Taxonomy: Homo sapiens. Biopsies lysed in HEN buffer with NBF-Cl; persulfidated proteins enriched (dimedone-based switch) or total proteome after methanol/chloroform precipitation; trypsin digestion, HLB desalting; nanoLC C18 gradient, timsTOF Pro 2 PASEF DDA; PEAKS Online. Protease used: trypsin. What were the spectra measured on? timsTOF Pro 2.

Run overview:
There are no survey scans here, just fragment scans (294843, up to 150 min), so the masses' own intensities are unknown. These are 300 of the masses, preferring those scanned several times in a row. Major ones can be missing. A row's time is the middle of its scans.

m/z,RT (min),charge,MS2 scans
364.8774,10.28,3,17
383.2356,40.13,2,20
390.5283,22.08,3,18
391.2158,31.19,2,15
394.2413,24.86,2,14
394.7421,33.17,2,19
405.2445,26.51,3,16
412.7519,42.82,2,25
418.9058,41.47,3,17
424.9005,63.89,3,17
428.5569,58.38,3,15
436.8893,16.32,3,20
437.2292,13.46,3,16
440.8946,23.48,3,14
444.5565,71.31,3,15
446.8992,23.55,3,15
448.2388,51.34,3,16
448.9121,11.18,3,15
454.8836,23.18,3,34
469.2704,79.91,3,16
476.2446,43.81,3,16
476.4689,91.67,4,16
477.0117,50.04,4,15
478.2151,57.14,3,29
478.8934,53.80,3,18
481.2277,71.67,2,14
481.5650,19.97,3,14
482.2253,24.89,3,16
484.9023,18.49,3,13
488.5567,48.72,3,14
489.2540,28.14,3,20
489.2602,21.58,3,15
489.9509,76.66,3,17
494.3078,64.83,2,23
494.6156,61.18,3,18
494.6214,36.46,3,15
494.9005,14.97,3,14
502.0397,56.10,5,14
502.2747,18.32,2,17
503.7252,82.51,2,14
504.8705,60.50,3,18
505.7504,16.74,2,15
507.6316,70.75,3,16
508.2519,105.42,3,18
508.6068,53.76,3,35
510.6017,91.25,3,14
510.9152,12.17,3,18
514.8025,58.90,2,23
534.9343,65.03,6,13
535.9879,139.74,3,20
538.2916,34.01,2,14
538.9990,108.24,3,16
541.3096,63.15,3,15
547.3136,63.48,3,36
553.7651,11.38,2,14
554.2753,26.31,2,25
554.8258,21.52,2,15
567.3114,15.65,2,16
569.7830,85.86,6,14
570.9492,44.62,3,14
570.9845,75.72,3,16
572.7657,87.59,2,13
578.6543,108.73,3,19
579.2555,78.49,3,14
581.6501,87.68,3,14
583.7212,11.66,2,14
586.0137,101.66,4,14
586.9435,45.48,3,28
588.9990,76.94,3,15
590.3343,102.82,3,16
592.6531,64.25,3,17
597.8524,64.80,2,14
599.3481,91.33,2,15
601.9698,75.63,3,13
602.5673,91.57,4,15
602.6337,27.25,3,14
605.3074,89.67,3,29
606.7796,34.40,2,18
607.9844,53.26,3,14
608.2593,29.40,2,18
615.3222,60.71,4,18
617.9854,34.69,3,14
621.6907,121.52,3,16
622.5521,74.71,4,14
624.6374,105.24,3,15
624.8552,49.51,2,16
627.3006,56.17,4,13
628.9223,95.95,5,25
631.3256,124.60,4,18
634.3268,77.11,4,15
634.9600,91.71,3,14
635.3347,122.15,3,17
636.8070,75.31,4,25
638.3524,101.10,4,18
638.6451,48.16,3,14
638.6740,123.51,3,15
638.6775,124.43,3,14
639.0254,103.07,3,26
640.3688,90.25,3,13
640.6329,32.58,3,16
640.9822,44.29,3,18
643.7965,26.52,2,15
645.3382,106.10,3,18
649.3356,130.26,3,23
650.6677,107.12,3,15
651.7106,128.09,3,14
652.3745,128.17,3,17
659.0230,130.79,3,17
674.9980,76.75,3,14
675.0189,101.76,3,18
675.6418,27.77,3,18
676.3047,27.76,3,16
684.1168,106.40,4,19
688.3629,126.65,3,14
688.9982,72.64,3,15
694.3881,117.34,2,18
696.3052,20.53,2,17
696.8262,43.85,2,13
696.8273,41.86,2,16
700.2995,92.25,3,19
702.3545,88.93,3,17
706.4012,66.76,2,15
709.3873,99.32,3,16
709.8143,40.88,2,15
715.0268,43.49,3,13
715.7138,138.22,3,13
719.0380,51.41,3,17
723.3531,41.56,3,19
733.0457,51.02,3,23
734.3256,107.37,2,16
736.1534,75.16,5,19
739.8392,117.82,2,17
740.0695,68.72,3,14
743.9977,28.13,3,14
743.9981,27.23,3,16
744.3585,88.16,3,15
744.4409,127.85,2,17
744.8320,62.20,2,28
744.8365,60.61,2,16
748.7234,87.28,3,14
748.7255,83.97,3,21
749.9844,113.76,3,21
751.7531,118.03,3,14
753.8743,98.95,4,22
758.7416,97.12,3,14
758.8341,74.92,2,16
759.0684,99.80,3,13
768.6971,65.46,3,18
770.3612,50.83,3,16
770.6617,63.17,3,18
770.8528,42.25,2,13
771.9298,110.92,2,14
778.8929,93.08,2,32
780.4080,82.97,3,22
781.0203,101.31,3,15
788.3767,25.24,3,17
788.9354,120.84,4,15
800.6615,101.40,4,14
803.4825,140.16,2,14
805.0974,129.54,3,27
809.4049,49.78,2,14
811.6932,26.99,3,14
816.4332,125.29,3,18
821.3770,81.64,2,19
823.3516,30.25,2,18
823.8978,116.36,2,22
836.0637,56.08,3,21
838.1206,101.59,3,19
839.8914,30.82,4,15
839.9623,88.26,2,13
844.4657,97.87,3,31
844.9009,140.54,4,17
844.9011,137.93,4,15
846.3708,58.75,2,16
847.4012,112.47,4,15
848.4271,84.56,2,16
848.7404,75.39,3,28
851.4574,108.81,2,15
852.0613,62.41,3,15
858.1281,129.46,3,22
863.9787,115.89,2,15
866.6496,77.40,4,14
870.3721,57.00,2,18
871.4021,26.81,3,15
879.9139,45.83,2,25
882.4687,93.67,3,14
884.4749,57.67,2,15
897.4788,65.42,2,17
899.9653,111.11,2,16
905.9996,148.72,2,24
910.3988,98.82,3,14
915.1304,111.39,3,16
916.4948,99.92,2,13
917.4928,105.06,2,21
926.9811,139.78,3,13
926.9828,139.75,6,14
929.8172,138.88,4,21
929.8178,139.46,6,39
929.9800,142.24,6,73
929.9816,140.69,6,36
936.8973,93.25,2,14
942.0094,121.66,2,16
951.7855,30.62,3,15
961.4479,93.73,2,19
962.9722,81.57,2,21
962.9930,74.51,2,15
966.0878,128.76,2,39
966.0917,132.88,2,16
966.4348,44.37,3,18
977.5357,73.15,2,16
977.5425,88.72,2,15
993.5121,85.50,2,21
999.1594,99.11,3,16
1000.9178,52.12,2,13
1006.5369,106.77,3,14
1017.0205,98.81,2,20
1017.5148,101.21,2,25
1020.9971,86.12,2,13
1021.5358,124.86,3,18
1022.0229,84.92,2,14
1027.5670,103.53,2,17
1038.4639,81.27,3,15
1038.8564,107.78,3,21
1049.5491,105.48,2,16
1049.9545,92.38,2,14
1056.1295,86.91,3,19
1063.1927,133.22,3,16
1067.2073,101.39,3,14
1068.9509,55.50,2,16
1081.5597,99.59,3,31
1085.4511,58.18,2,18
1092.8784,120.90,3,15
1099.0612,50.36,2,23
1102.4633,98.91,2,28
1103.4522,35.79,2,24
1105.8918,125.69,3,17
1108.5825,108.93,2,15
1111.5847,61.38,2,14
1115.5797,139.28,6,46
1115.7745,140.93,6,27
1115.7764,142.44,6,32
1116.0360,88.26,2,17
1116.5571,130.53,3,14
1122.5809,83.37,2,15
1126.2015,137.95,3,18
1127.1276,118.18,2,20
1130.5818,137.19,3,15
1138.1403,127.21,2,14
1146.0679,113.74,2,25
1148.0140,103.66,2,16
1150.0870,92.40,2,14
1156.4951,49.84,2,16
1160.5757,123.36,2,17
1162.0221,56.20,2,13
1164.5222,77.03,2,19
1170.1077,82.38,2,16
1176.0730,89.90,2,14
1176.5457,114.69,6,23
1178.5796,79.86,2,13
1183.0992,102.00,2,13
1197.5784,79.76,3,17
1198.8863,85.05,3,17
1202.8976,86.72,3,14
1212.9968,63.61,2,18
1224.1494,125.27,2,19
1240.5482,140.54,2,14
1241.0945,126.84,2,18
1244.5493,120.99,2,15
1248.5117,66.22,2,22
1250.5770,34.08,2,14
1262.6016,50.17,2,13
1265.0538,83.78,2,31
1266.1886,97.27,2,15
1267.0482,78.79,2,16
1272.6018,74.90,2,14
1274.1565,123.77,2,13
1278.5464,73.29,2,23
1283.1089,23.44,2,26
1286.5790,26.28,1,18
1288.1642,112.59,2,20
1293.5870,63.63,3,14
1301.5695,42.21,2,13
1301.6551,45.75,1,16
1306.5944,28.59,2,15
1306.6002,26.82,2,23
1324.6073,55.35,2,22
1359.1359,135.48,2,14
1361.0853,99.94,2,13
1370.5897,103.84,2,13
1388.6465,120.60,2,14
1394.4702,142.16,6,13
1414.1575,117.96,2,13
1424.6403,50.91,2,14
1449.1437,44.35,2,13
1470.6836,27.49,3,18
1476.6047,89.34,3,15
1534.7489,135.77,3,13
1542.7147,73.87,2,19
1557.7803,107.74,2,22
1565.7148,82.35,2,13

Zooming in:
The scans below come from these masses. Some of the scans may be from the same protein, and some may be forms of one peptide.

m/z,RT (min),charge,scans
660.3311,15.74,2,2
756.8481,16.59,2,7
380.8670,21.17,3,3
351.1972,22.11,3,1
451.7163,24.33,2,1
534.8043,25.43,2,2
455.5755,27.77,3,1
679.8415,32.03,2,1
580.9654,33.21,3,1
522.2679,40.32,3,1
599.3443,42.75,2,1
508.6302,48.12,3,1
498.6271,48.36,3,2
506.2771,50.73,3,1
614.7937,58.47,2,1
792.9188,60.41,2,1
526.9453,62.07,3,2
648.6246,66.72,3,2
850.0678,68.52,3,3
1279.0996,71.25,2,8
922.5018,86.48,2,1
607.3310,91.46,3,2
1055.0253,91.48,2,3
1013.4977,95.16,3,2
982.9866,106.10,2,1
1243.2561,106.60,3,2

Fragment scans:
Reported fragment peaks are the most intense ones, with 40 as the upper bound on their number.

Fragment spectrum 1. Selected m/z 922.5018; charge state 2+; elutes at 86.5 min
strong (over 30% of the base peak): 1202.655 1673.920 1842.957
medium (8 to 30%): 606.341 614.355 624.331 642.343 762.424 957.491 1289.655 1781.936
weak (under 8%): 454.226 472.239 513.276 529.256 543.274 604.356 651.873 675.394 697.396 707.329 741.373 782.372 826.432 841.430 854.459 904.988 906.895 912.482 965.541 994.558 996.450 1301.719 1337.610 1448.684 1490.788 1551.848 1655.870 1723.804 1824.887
Marked peaks: internal PSTSV at 472.24, b6 at 543.27, y6 at 604.36, b7-H2O at 624.33, b7 at 642.34, y7 at 675.39, y8 at 762.42, y12 at 1202.66, y13 at 1301.72, y17-H2O at 1655.87, y17 at 1673.92
Proposed sequence: GIPSTSVPTLESAAAITTK
Confidence: 0.90

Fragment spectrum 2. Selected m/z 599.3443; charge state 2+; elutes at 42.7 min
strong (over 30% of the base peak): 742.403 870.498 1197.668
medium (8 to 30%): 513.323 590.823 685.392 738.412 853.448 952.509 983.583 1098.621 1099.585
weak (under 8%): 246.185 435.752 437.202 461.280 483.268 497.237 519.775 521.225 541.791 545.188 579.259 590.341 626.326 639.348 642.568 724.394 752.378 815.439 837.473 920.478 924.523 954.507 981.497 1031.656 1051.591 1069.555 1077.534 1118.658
Marked peaks: y2 at 246.19, y8++ at 435.75, parent-H2O++ at 590.34, parent-NH3++ at 590.82, y6 at 685.39, y7-H2O at 724.39, b7 at 738.41, y7 at 742.40, b8 at 837.47, y8 at 870.50, b9 at 952.51, y9 at 983.58, b10 at 1051.59, y10 at 1098.62
Proposed sequence: VDLKGPQVDVK
Confidence: 0.99

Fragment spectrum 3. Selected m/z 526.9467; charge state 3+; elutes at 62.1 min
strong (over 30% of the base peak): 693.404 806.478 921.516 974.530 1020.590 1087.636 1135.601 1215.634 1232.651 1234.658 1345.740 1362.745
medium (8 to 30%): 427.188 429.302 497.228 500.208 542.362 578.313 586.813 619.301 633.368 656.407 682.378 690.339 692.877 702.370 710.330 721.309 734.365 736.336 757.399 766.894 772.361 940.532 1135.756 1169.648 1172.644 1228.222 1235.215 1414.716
Marked peaks: nothing assigned
Proposed sequence: no confident match

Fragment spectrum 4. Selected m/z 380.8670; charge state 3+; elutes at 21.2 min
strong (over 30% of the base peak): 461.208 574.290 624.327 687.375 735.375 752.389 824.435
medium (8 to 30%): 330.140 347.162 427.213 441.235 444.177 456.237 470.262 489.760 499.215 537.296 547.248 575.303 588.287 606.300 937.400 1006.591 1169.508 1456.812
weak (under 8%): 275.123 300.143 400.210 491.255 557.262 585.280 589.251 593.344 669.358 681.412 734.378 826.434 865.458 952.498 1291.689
Marked peaks: y5-NH3 at 557.26, y5 at 574.29, b7 at 624.33, y6-H2O at 669.36, y6 at 687.38, b8-H2O at 734.38, b8-NH3 at 735.38, b8 at 752.39, b9 at 865.46
Proposed sequence: APVEGIGQP[Oxidation]EK
Confidence: 0.45
Close rivals: STSIQSFKDK (confidence 0.25)

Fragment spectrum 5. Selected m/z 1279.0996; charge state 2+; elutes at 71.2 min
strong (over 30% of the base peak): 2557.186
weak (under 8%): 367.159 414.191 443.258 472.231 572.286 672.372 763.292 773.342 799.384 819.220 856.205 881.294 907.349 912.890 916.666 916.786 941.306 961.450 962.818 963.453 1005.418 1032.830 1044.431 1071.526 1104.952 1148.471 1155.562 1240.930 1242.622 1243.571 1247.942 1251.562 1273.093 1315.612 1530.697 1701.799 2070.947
Marked peaks: y5 at 443.26, b8 at 799.38, y13 at 1315.61, y15 at 1530.70, parent at 2557.19
Proposed sequence: TDVTAPDVEVSQPGM[Oxidation]EVDVEAPGAK
Confidence: 0.60

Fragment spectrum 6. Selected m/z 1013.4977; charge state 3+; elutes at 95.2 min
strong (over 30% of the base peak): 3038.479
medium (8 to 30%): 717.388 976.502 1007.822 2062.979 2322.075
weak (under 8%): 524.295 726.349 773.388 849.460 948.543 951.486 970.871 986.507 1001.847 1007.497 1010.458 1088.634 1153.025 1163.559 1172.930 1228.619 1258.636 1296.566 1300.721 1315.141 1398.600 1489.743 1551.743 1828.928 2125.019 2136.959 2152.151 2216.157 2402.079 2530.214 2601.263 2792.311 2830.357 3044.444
Marked peaks: y7 at 717.39, y10 at 976.50, parent-H2O+++ at 1007.50, parent-NH3+++ at 1007.82, b25-NH3++ at 1153.03, b13 at 1163.56, y26++ at 1228.62, y15 at 1489.74, b22 at 2062.98, b25 at 2322.08, b26-NH3 at 2402.08, parent at 3038.48
Proposed sequence: FSGFGSGAGGKPLEGLSN[Deamidated]GNNITSAPPFASAK
Confidence: 0.40
Close rivals: FSGFGSGAGGKPLEGLSNGN[Deamidated]NITSAPPFASAK (confidence 0.05); FSGFGSGAGGKPLEGLSNGNN[Deamidated]ITSAPPFASAK (confidence 0.05)

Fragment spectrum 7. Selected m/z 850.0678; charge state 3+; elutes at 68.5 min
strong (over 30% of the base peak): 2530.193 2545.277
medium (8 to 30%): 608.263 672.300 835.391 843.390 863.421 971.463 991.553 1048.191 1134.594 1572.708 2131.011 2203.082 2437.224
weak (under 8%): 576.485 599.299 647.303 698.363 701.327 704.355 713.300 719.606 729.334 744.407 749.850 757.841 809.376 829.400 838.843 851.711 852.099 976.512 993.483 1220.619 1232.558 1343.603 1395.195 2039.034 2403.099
Marked peaks: b10++ at 608.26, b11++ at 672.30, b6 at 729.33, b15++ at 843.39, y7 at 863.42, b8 at 971.46, y8 at 976.51, y10 at 1134.59, b11 at 1343.60, b14 at 1572.71
Proposed sequence: VKDQEEELDEQAGTIQM[Oxidation]LEQAK
Confidence: 0.90

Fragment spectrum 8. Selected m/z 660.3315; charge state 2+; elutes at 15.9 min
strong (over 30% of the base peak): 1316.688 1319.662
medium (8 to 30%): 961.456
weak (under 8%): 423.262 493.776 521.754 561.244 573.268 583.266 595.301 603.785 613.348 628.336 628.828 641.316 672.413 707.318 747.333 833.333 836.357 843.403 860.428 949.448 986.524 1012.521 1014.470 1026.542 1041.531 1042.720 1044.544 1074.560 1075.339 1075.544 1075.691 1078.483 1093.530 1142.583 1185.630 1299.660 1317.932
Marked peaks: y4-NH3 at 561.24, b9++ at 573.27, y9++ at 603.79, b5 at 613.35, parent-CH4SO++ at 628.34, y5 at 707.32, y6 at 836.36, y7 at 949.45, y8 at 1078.48, y9-CH4SO at 1142.58, parent at 1319.66
Proposed sequence: IKELEEM[Oxidation]QQR
Confidence: 0.90

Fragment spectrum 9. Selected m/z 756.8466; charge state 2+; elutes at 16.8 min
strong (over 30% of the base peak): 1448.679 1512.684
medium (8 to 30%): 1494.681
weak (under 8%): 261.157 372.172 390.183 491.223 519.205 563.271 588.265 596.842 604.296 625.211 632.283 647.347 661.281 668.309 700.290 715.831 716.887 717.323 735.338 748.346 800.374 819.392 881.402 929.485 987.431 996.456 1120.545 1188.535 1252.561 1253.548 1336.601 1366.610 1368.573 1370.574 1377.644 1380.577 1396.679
Marked peaks: y2 at 261.16, a4 at 491.22, b4 at 519.21, y5 at 647.35, parent-NH3++ at 748.35, y7 at 881.40, b10 at 1252.56, b11 at 1366.61
Proposed sequence: LM[Oxidation]EEIM[Oxidation]SEKENK
Confidence: 0.90

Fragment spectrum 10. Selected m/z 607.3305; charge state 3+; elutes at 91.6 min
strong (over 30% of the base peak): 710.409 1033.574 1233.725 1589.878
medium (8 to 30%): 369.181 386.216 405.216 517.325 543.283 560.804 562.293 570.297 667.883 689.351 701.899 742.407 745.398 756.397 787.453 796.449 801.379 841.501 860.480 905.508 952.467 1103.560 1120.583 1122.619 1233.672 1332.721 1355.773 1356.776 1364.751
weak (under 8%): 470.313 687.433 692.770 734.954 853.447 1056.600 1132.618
Marked peaks: y4 at 517.33, y10++ at 560.80, y6 at 687.43, y13++ at 710.41, y8-CH4SO at 841.50, y8 at 905.51, y9 at 1033.57, y10-CH4SO at 1056.60, y10-NH3 at 1103.56, y10 at 1120.58, y11 at 1233.67, y12 at 1332.72, y13-CH4SO at 1355.77, y13-CH4SO iso1 at 1356.78, y15 at 1589.88
Proposed sequence: TEGLSVLSQAM[Oxidation]AVIKEK
Confidence: 0.99

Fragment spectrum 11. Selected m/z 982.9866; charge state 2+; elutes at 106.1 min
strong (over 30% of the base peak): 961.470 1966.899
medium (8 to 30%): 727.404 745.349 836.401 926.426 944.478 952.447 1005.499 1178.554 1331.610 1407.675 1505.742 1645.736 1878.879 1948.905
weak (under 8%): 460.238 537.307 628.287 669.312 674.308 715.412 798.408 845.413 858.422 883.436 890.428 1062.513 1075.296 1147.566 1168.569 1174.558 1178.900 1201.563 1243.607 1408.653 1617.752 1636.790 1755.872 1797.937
Marked peaks: y4 at 460.24, b6 at 628.29, b8 at 798.41, y8-NH3 at 890.43, b9 at 961.47, b12 at 1243.61, b14 at 1505.74, b15-NH3 at 1617.75
Proposed sequence: LDN[Deamidated]GQVGLYPANYVEAIQ
Confidence: 0.70

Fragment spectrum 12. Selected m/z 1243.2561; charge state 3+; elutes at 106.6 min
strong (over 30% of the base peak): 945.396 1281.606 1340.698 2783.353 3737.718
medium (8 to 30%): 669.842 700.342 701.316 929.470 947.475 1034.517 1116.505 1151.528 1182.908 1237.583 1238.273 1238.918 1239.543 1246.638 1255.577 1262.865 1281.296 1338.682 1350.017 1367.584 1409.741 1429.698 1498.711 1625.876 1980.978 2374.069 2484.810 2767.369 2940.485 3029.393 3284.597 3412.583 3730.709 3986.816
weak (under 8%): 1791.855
Marked peaks: y12++ at 669.84, b10 at 945.40, y18++ at 947.48, y20++ at 1034.52, parent-NH3+++ at 1237.58, y12 at 1338.68, y13 at 1409.74, y19 at 1980.98, y27 at 2783.35, y34-H2O at 3412.58
Proposed sequence: AEPM[Oxidation]PSASSAPPASSLYSSPVNSSAPLAEDIDPELAR
Confidence: 0.60

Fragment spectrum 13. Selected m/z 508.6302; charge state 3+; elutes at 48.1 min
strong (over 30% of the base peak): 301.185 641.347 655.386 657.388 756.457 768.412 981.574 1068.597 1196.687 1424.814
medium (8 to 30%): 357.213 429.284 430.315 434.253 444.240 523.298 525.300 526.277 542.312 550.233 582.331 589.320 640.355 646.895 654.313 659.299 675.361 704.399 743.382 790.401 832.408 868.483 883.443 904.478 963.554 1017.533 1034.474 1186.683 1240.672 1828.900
Marked peaks: y3 at 301.19, internal DLK at 357.21, y4 at 429.28, b8++ at 434.25, internal DLKS at 444.24, b5-H2O at 525.30, b5-NH3 at 526.28, b6 at 640.36, y12-NH3++ at 646.90, y12++ at 655.39, y6 at 657.39, y13-NH3++ at 704.40, y7 at 756.46, b7 at 768.41, y9-H2O at 963.55, y9 at 981.57, y10 at 1068.60, y11 at 1196.69, y13 at 1424.81
Proposed sequence: VDLKSPQVDIKGPK
Confidence: 0.99

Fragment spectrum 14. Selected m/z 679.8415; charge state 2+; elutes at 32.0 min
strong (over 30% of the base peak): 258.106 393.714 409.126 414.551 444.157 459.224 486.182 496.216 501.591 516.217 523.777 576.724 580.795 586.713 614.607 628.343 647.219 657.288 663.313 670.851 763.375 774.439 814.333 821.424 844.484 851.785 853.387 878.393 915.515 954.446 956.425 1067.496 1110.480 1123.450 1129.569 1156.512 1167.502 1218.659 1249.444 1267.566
Marked peaks: b2 at 258.11, b7 at 657.29, parent-H2O++ at 670.85, y8 at 844.48, y9 at 915.52, b11-NH3 at 1067.50
Proposed sequence: QEGEAAALNTVQK
Confidence: 0.90

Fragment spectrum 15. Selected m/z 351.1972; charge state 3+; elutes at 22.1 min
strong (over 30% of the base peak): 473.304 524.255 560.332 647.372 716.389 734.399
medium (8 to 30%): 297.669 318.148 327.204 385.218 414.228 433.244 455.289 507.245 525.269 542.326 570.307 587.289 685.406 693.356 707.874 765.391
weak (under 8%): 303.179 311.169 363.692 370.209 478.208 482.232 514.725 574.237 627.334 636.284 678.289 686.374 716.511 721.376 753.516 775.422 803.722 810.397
Marked peaks: internal PTK at 327.20, y4-H2O at 455.29, y4 at 473.30, y5-H2O at 542.33, y5 at 560.33, y6 at 647.37, y7-H2O at 716.39, y7 at 734.40
Proposed sequence: LGFSSSPTKK
Confidence: 0.90

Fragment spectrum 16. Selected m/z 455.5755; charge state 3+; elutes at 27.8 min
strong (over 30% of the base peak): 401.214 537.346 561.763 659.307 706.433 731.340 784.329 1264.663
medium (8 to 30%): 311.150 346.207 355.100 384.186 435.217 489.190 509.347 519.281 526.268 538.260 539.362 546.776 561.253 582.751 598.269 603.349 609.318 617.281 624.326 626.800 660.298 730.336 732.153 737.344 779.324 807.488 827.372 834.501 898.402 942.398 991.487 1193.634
Marked peaks: nothing assigned
Proposed sequence: unknown

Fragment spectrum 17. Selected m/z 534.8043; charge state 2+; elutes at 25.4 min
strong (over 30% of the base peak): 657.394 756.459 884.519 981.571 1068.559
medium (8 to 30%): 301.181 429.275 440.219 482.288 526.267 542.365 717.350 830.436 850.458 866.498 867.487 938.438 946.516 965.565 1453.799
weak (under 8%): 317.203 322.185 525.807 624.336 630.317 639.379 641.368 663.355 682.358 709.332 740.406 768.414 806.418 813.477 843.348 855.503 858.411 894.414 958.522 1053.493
Relative to scan 13, this peptide measures about 455.27 Da lighter. Shared peaks include scan 13's y6, y7 and y9.
Marked peaks: y9-H2O++ at 482.29, y5 at 542.37, y6-H2O at 639.38, y6 at 657.39, y7 at 756.46, y8-NH3 at 867.49, y8 at 884.52, y9 at 981.57
Proposed sequence: SPQVDIKGPK
Confidence: 0.99

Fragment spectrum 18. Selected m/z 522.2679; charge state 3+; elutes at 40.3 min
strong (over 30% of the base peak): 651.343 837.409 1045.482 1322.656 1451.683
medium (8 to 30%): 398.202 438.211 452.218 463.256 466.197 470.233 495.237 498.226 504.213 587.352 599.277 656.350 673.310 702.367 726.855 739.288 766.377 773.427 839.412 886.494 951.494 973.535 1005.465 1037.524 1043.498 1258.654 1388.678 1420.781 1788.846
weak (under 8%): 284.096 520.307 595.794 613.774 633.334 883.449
Marked peaks: y6-CH4SO at 587.35, y12++ at 633.33, y6 at 651.34, y7 at 766.38, y8 at 837.41, y9-CH4SO at 886.49, y10 at 1037.52, y13-CH4SO at 1258.65, y13 at 1322.66, y14 at 1451.68
Proposed sequence: LEGDLSLADKGM[Oxidation]TAK
Confidence: 0.99

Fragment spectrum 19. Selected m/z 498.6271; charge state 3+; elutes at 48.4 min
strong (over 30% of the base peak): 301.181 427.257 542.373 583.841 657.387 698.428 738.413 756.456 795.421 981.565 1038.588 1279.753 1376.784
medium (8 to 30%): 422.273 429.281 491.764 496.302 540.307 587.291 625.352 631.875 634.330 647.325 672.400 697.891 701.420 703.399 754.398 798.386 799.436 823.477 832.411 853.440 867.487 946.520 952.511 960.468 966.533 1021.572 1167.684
Marked peaks: nothing assigned
Proposed sequence: unidentified

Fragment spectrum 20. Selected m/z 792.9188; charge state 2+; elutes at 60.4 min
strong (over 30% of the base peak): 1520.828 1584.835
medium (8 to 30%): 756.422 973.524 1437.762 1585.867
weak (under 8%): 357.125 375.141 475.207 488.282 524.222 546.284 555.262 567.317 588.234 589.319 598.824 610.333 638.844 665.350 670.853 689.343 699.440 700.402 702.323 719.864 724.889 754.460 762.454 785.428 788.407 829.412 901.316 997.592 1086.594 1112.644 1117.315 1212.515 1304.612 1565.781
Marked peaks: b5 at 588.23, b13++ at 719.86, y7 at 756.42, b7 at 829.41, y9 at 997.59, y10 at 1112.64, parent at 1584.84
Proposed sequence: M[Oxidation]PEVDLKGPQIDVK
Confidence: 0.90

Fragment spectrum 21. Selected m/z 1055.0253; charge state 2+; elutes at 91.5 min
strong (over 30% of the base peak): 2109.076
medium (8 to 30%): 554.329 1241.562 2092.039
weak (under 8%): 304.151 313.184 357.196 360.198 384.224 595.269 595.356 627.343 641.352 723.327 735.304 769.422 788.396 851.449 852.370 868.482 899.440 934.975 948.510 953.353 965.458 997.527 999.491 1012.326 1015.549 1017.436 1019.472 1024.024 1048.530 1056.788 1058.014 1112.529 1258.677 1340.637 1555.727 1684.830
Marked peaks: b3 at 313.18, b5 at 554.33, y5 at 595.27, b6 at 641.35, y6 at 723.33, b7 at 769.42, b8-NH3 at 851.45, y7 at 852.37, b8 at 868.48, y8 at 965.46, b9 at 997.53, y9-CH4SO at 1048.53, y9 at 1112.53, y10 at 1241.56, y11 at 1340.64, y13 at 1555.73
Proposed sequence: LQALQSQVEFLEQSM[Oxidation]VDK
Confidence: 0.99

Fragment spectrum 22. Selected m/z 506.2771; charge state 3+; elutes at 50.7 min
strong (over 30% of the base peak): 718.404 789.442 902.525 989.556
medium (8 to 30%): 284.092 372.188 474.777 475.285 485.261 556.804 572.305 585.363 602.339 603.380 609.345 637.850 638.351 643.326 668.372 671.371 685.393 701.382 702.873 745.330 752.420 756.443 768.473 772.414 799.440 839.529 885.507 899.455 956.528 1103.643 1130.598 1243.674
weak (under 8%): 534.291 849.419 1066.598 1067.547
Marked peaks: internal ADKG at 372.19, y5 at 475.29, y6-H2O at 585.36, y6 at 603.38, y13++ at 637.85, y7-NH3 at 701.38, y7 at 718.40, y8-NH3 at 772.41, y8 at 789.44, y9-NH3 at 885.51, y9 at 902.53, y10 at 989.56
Proposed sequence: LEGDLSLADKGVTAK
Confidence: 0.99

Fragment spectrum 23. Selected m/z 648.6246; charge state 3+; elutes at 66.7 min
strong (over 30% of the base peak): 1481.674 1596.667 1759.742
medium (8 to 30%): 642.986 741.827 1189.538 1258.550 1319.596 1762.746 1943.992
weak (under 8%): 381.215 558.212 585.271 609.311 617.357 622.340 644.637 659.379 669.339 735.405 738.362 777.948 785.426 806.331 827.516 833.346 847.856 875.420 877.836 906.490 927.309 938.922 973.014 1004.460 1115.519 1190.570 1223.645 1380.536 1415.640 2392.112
Marked peaks: y3 at 381.22, y6 at 738.36, y7 at 875.42, y8 at 1004.46, y10 at 1189.54, y13 at 1596.67, y14 at 1759.74
Proposed sequence: ALYDYEGQEHDELSFK
Confidence: 0.99

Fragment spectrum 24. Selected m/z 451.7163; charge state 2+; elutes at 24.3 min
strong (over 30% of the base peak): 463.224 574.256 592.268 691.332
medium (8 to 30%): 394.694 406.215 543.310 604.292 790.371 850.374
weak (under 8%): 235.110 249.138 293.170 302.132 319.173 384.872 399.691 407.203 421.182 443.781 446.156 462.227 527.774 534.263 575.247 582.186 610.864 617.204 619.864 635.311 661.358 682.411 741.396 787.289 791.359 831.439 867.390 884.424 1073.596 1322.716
Marked peaks: y3 at 319.17, y8++ at 394.69, y5 at 463.22, y6-H2O at 574.26, y6-NH3 at 575.25, y6 at 592.27, y7 at 691.33
Proposed sequence: NPVEGSSGR
Confidence: 0.99

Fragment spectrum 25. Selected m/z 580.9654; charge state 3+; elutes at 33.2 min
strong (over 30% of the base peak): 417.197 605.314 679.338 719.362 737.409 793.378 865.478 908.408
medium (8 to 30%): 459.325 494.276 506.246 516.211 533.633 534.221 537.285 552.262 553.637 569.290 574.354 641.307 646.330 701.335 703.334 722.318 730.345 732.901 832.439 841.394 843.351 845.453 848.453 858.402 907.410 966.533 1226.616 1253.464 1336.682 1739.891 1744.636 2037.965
Marked peaks: y4 at 459.33, b4-H2O at 516.21, b4 at 534.22, y5 at 574.35, y12++ at 732.90, y6 at 737.41, y7-NH3 at 848.45, b7-H2O at 858.40, y7 at 865.48, y8 at 966.53
Proposed sequence: EM[Oxidation]KELQTQYDALKK
Confidence: 0.99

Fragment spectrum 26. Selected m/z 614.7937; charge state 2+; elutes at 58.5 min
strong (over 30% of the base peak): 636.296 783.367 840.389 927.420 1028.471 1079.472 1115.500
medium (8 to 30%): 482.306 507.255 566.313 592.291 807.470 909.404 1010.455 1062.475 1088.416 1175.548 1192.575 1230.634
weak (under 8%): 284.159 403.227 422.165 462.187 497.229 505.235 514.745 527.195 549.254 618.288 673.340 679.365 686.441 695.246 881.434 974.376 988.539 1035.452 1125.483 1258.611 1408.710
Marked peaks: b3-H2O at 284.16, y4 at 507.26, y10-H2O++ at 549.25, y5-H2O at 618.29, y5 at 636.30, y6 at 783.37, y7 at 840.39, y8-H2O at 909.40, y8 at 927.42, y9-H2O at 1010.46, y9 at 1028.47, y10 at 1115.50
Proposed sequence: LSTSGFEWSSK
Confidence: 0.99

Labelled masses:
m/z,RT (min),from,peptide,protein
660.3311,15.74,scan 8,IKELEEM[Oxidation]QQR,DEF6
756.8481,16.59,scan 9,LM[Oxidation]EEIM[Oxidation]SEKENK,DDX5
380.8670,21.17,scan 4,APVEGIGQP[Oxidation]EK (only a guess),"SPRYD4, if the peptide is right"
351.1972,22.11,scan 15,LGFSSSPTKK,AHNAK2
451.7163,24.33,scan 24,NPVEGSSGR,PCBP1
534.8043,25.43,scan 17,SPQVDIKGPK,AHNAK2
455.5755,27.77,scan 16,not assigned,-
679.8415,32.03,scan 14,QEGEAAALNTVQK,CROCC
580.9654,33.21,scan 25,EM[Oxidation]KELQTQYDALKK,MYO18A
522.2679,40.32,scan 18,LEGDLSLADKGM[Oxidation]TAK,AHNAK2
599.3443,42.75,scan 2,VDLKGPQVDVK,AHNAK2
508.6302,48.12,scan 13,VDLKSPQVDIKGPK,AHNAK2
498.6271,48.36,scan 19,not assigned,-
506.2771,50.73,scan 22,LEGDLSLADKGVTAK,AHNAK2
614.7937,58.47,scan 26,LSTSGFEWSSK,AHNAK2
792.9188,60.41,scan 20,M[Oxidation]PEVDLKGPQIDVK,AHNAK2
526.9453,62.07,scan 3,not assigned,-
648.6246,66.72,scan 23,ALYDYEGQEHDELSFK,PACSIN2
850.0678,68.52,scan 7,VKDQEEELDEQAGTIQM[Oxidation]LEQAK,MYO18A
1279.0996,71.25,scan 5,TDVTAPDVEVSQPGM[Oxidation]EVDVEAPGAK (uncertain),"AHNAK2, if the peptide is right"
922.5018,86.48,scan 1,GIPSTSVPTLESAAAITTK,PHACTR4
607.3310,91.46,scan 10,TEGLSVLSQAM[Oxidation]AVIKEK,EIF2S1
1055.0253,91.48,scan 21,LQALQSQVEFLEQSM[Oxidation]VDK,MYO18A
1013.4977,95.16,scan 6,FSGFGSGAGGKPLEGLSN[Deamidated]GNNITSAPPFASAK (only a guess),"NUP50, if the peptide is right"
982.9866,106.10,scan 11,LDN[Deamidated]GQVGLYPANYVEAIQ (uncertain),"PACSIN2, if the peptide is right"
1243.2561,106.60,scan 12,AEPM[Oxidation]PSASSAPPASSLYSSPVNSSAPLAEDIDPELAR (uncertain),"HGS, if the peptide is right"

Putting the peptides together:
- Scans 2, 13, 15, 17, 18, 20, 22 and 26: 8 peptides of Protein AHNAK2 (AHNAK2, Q8IVF2). These scans cover residues 2630-2644, 2741-2754, 2795-2809, 3404-3417, 4559-4569, 4633-4643 and 5702-5711 of its 5795 residues. Scan 5 may belong here too.
- Scans 7, 21 and 25: 3 peptides of Unconventional myosin-XVIIIa (MYO18A, Q92614). These scans cover residues 1325-1338, 1551-1572 and 1797-1814 of its 2054 residues.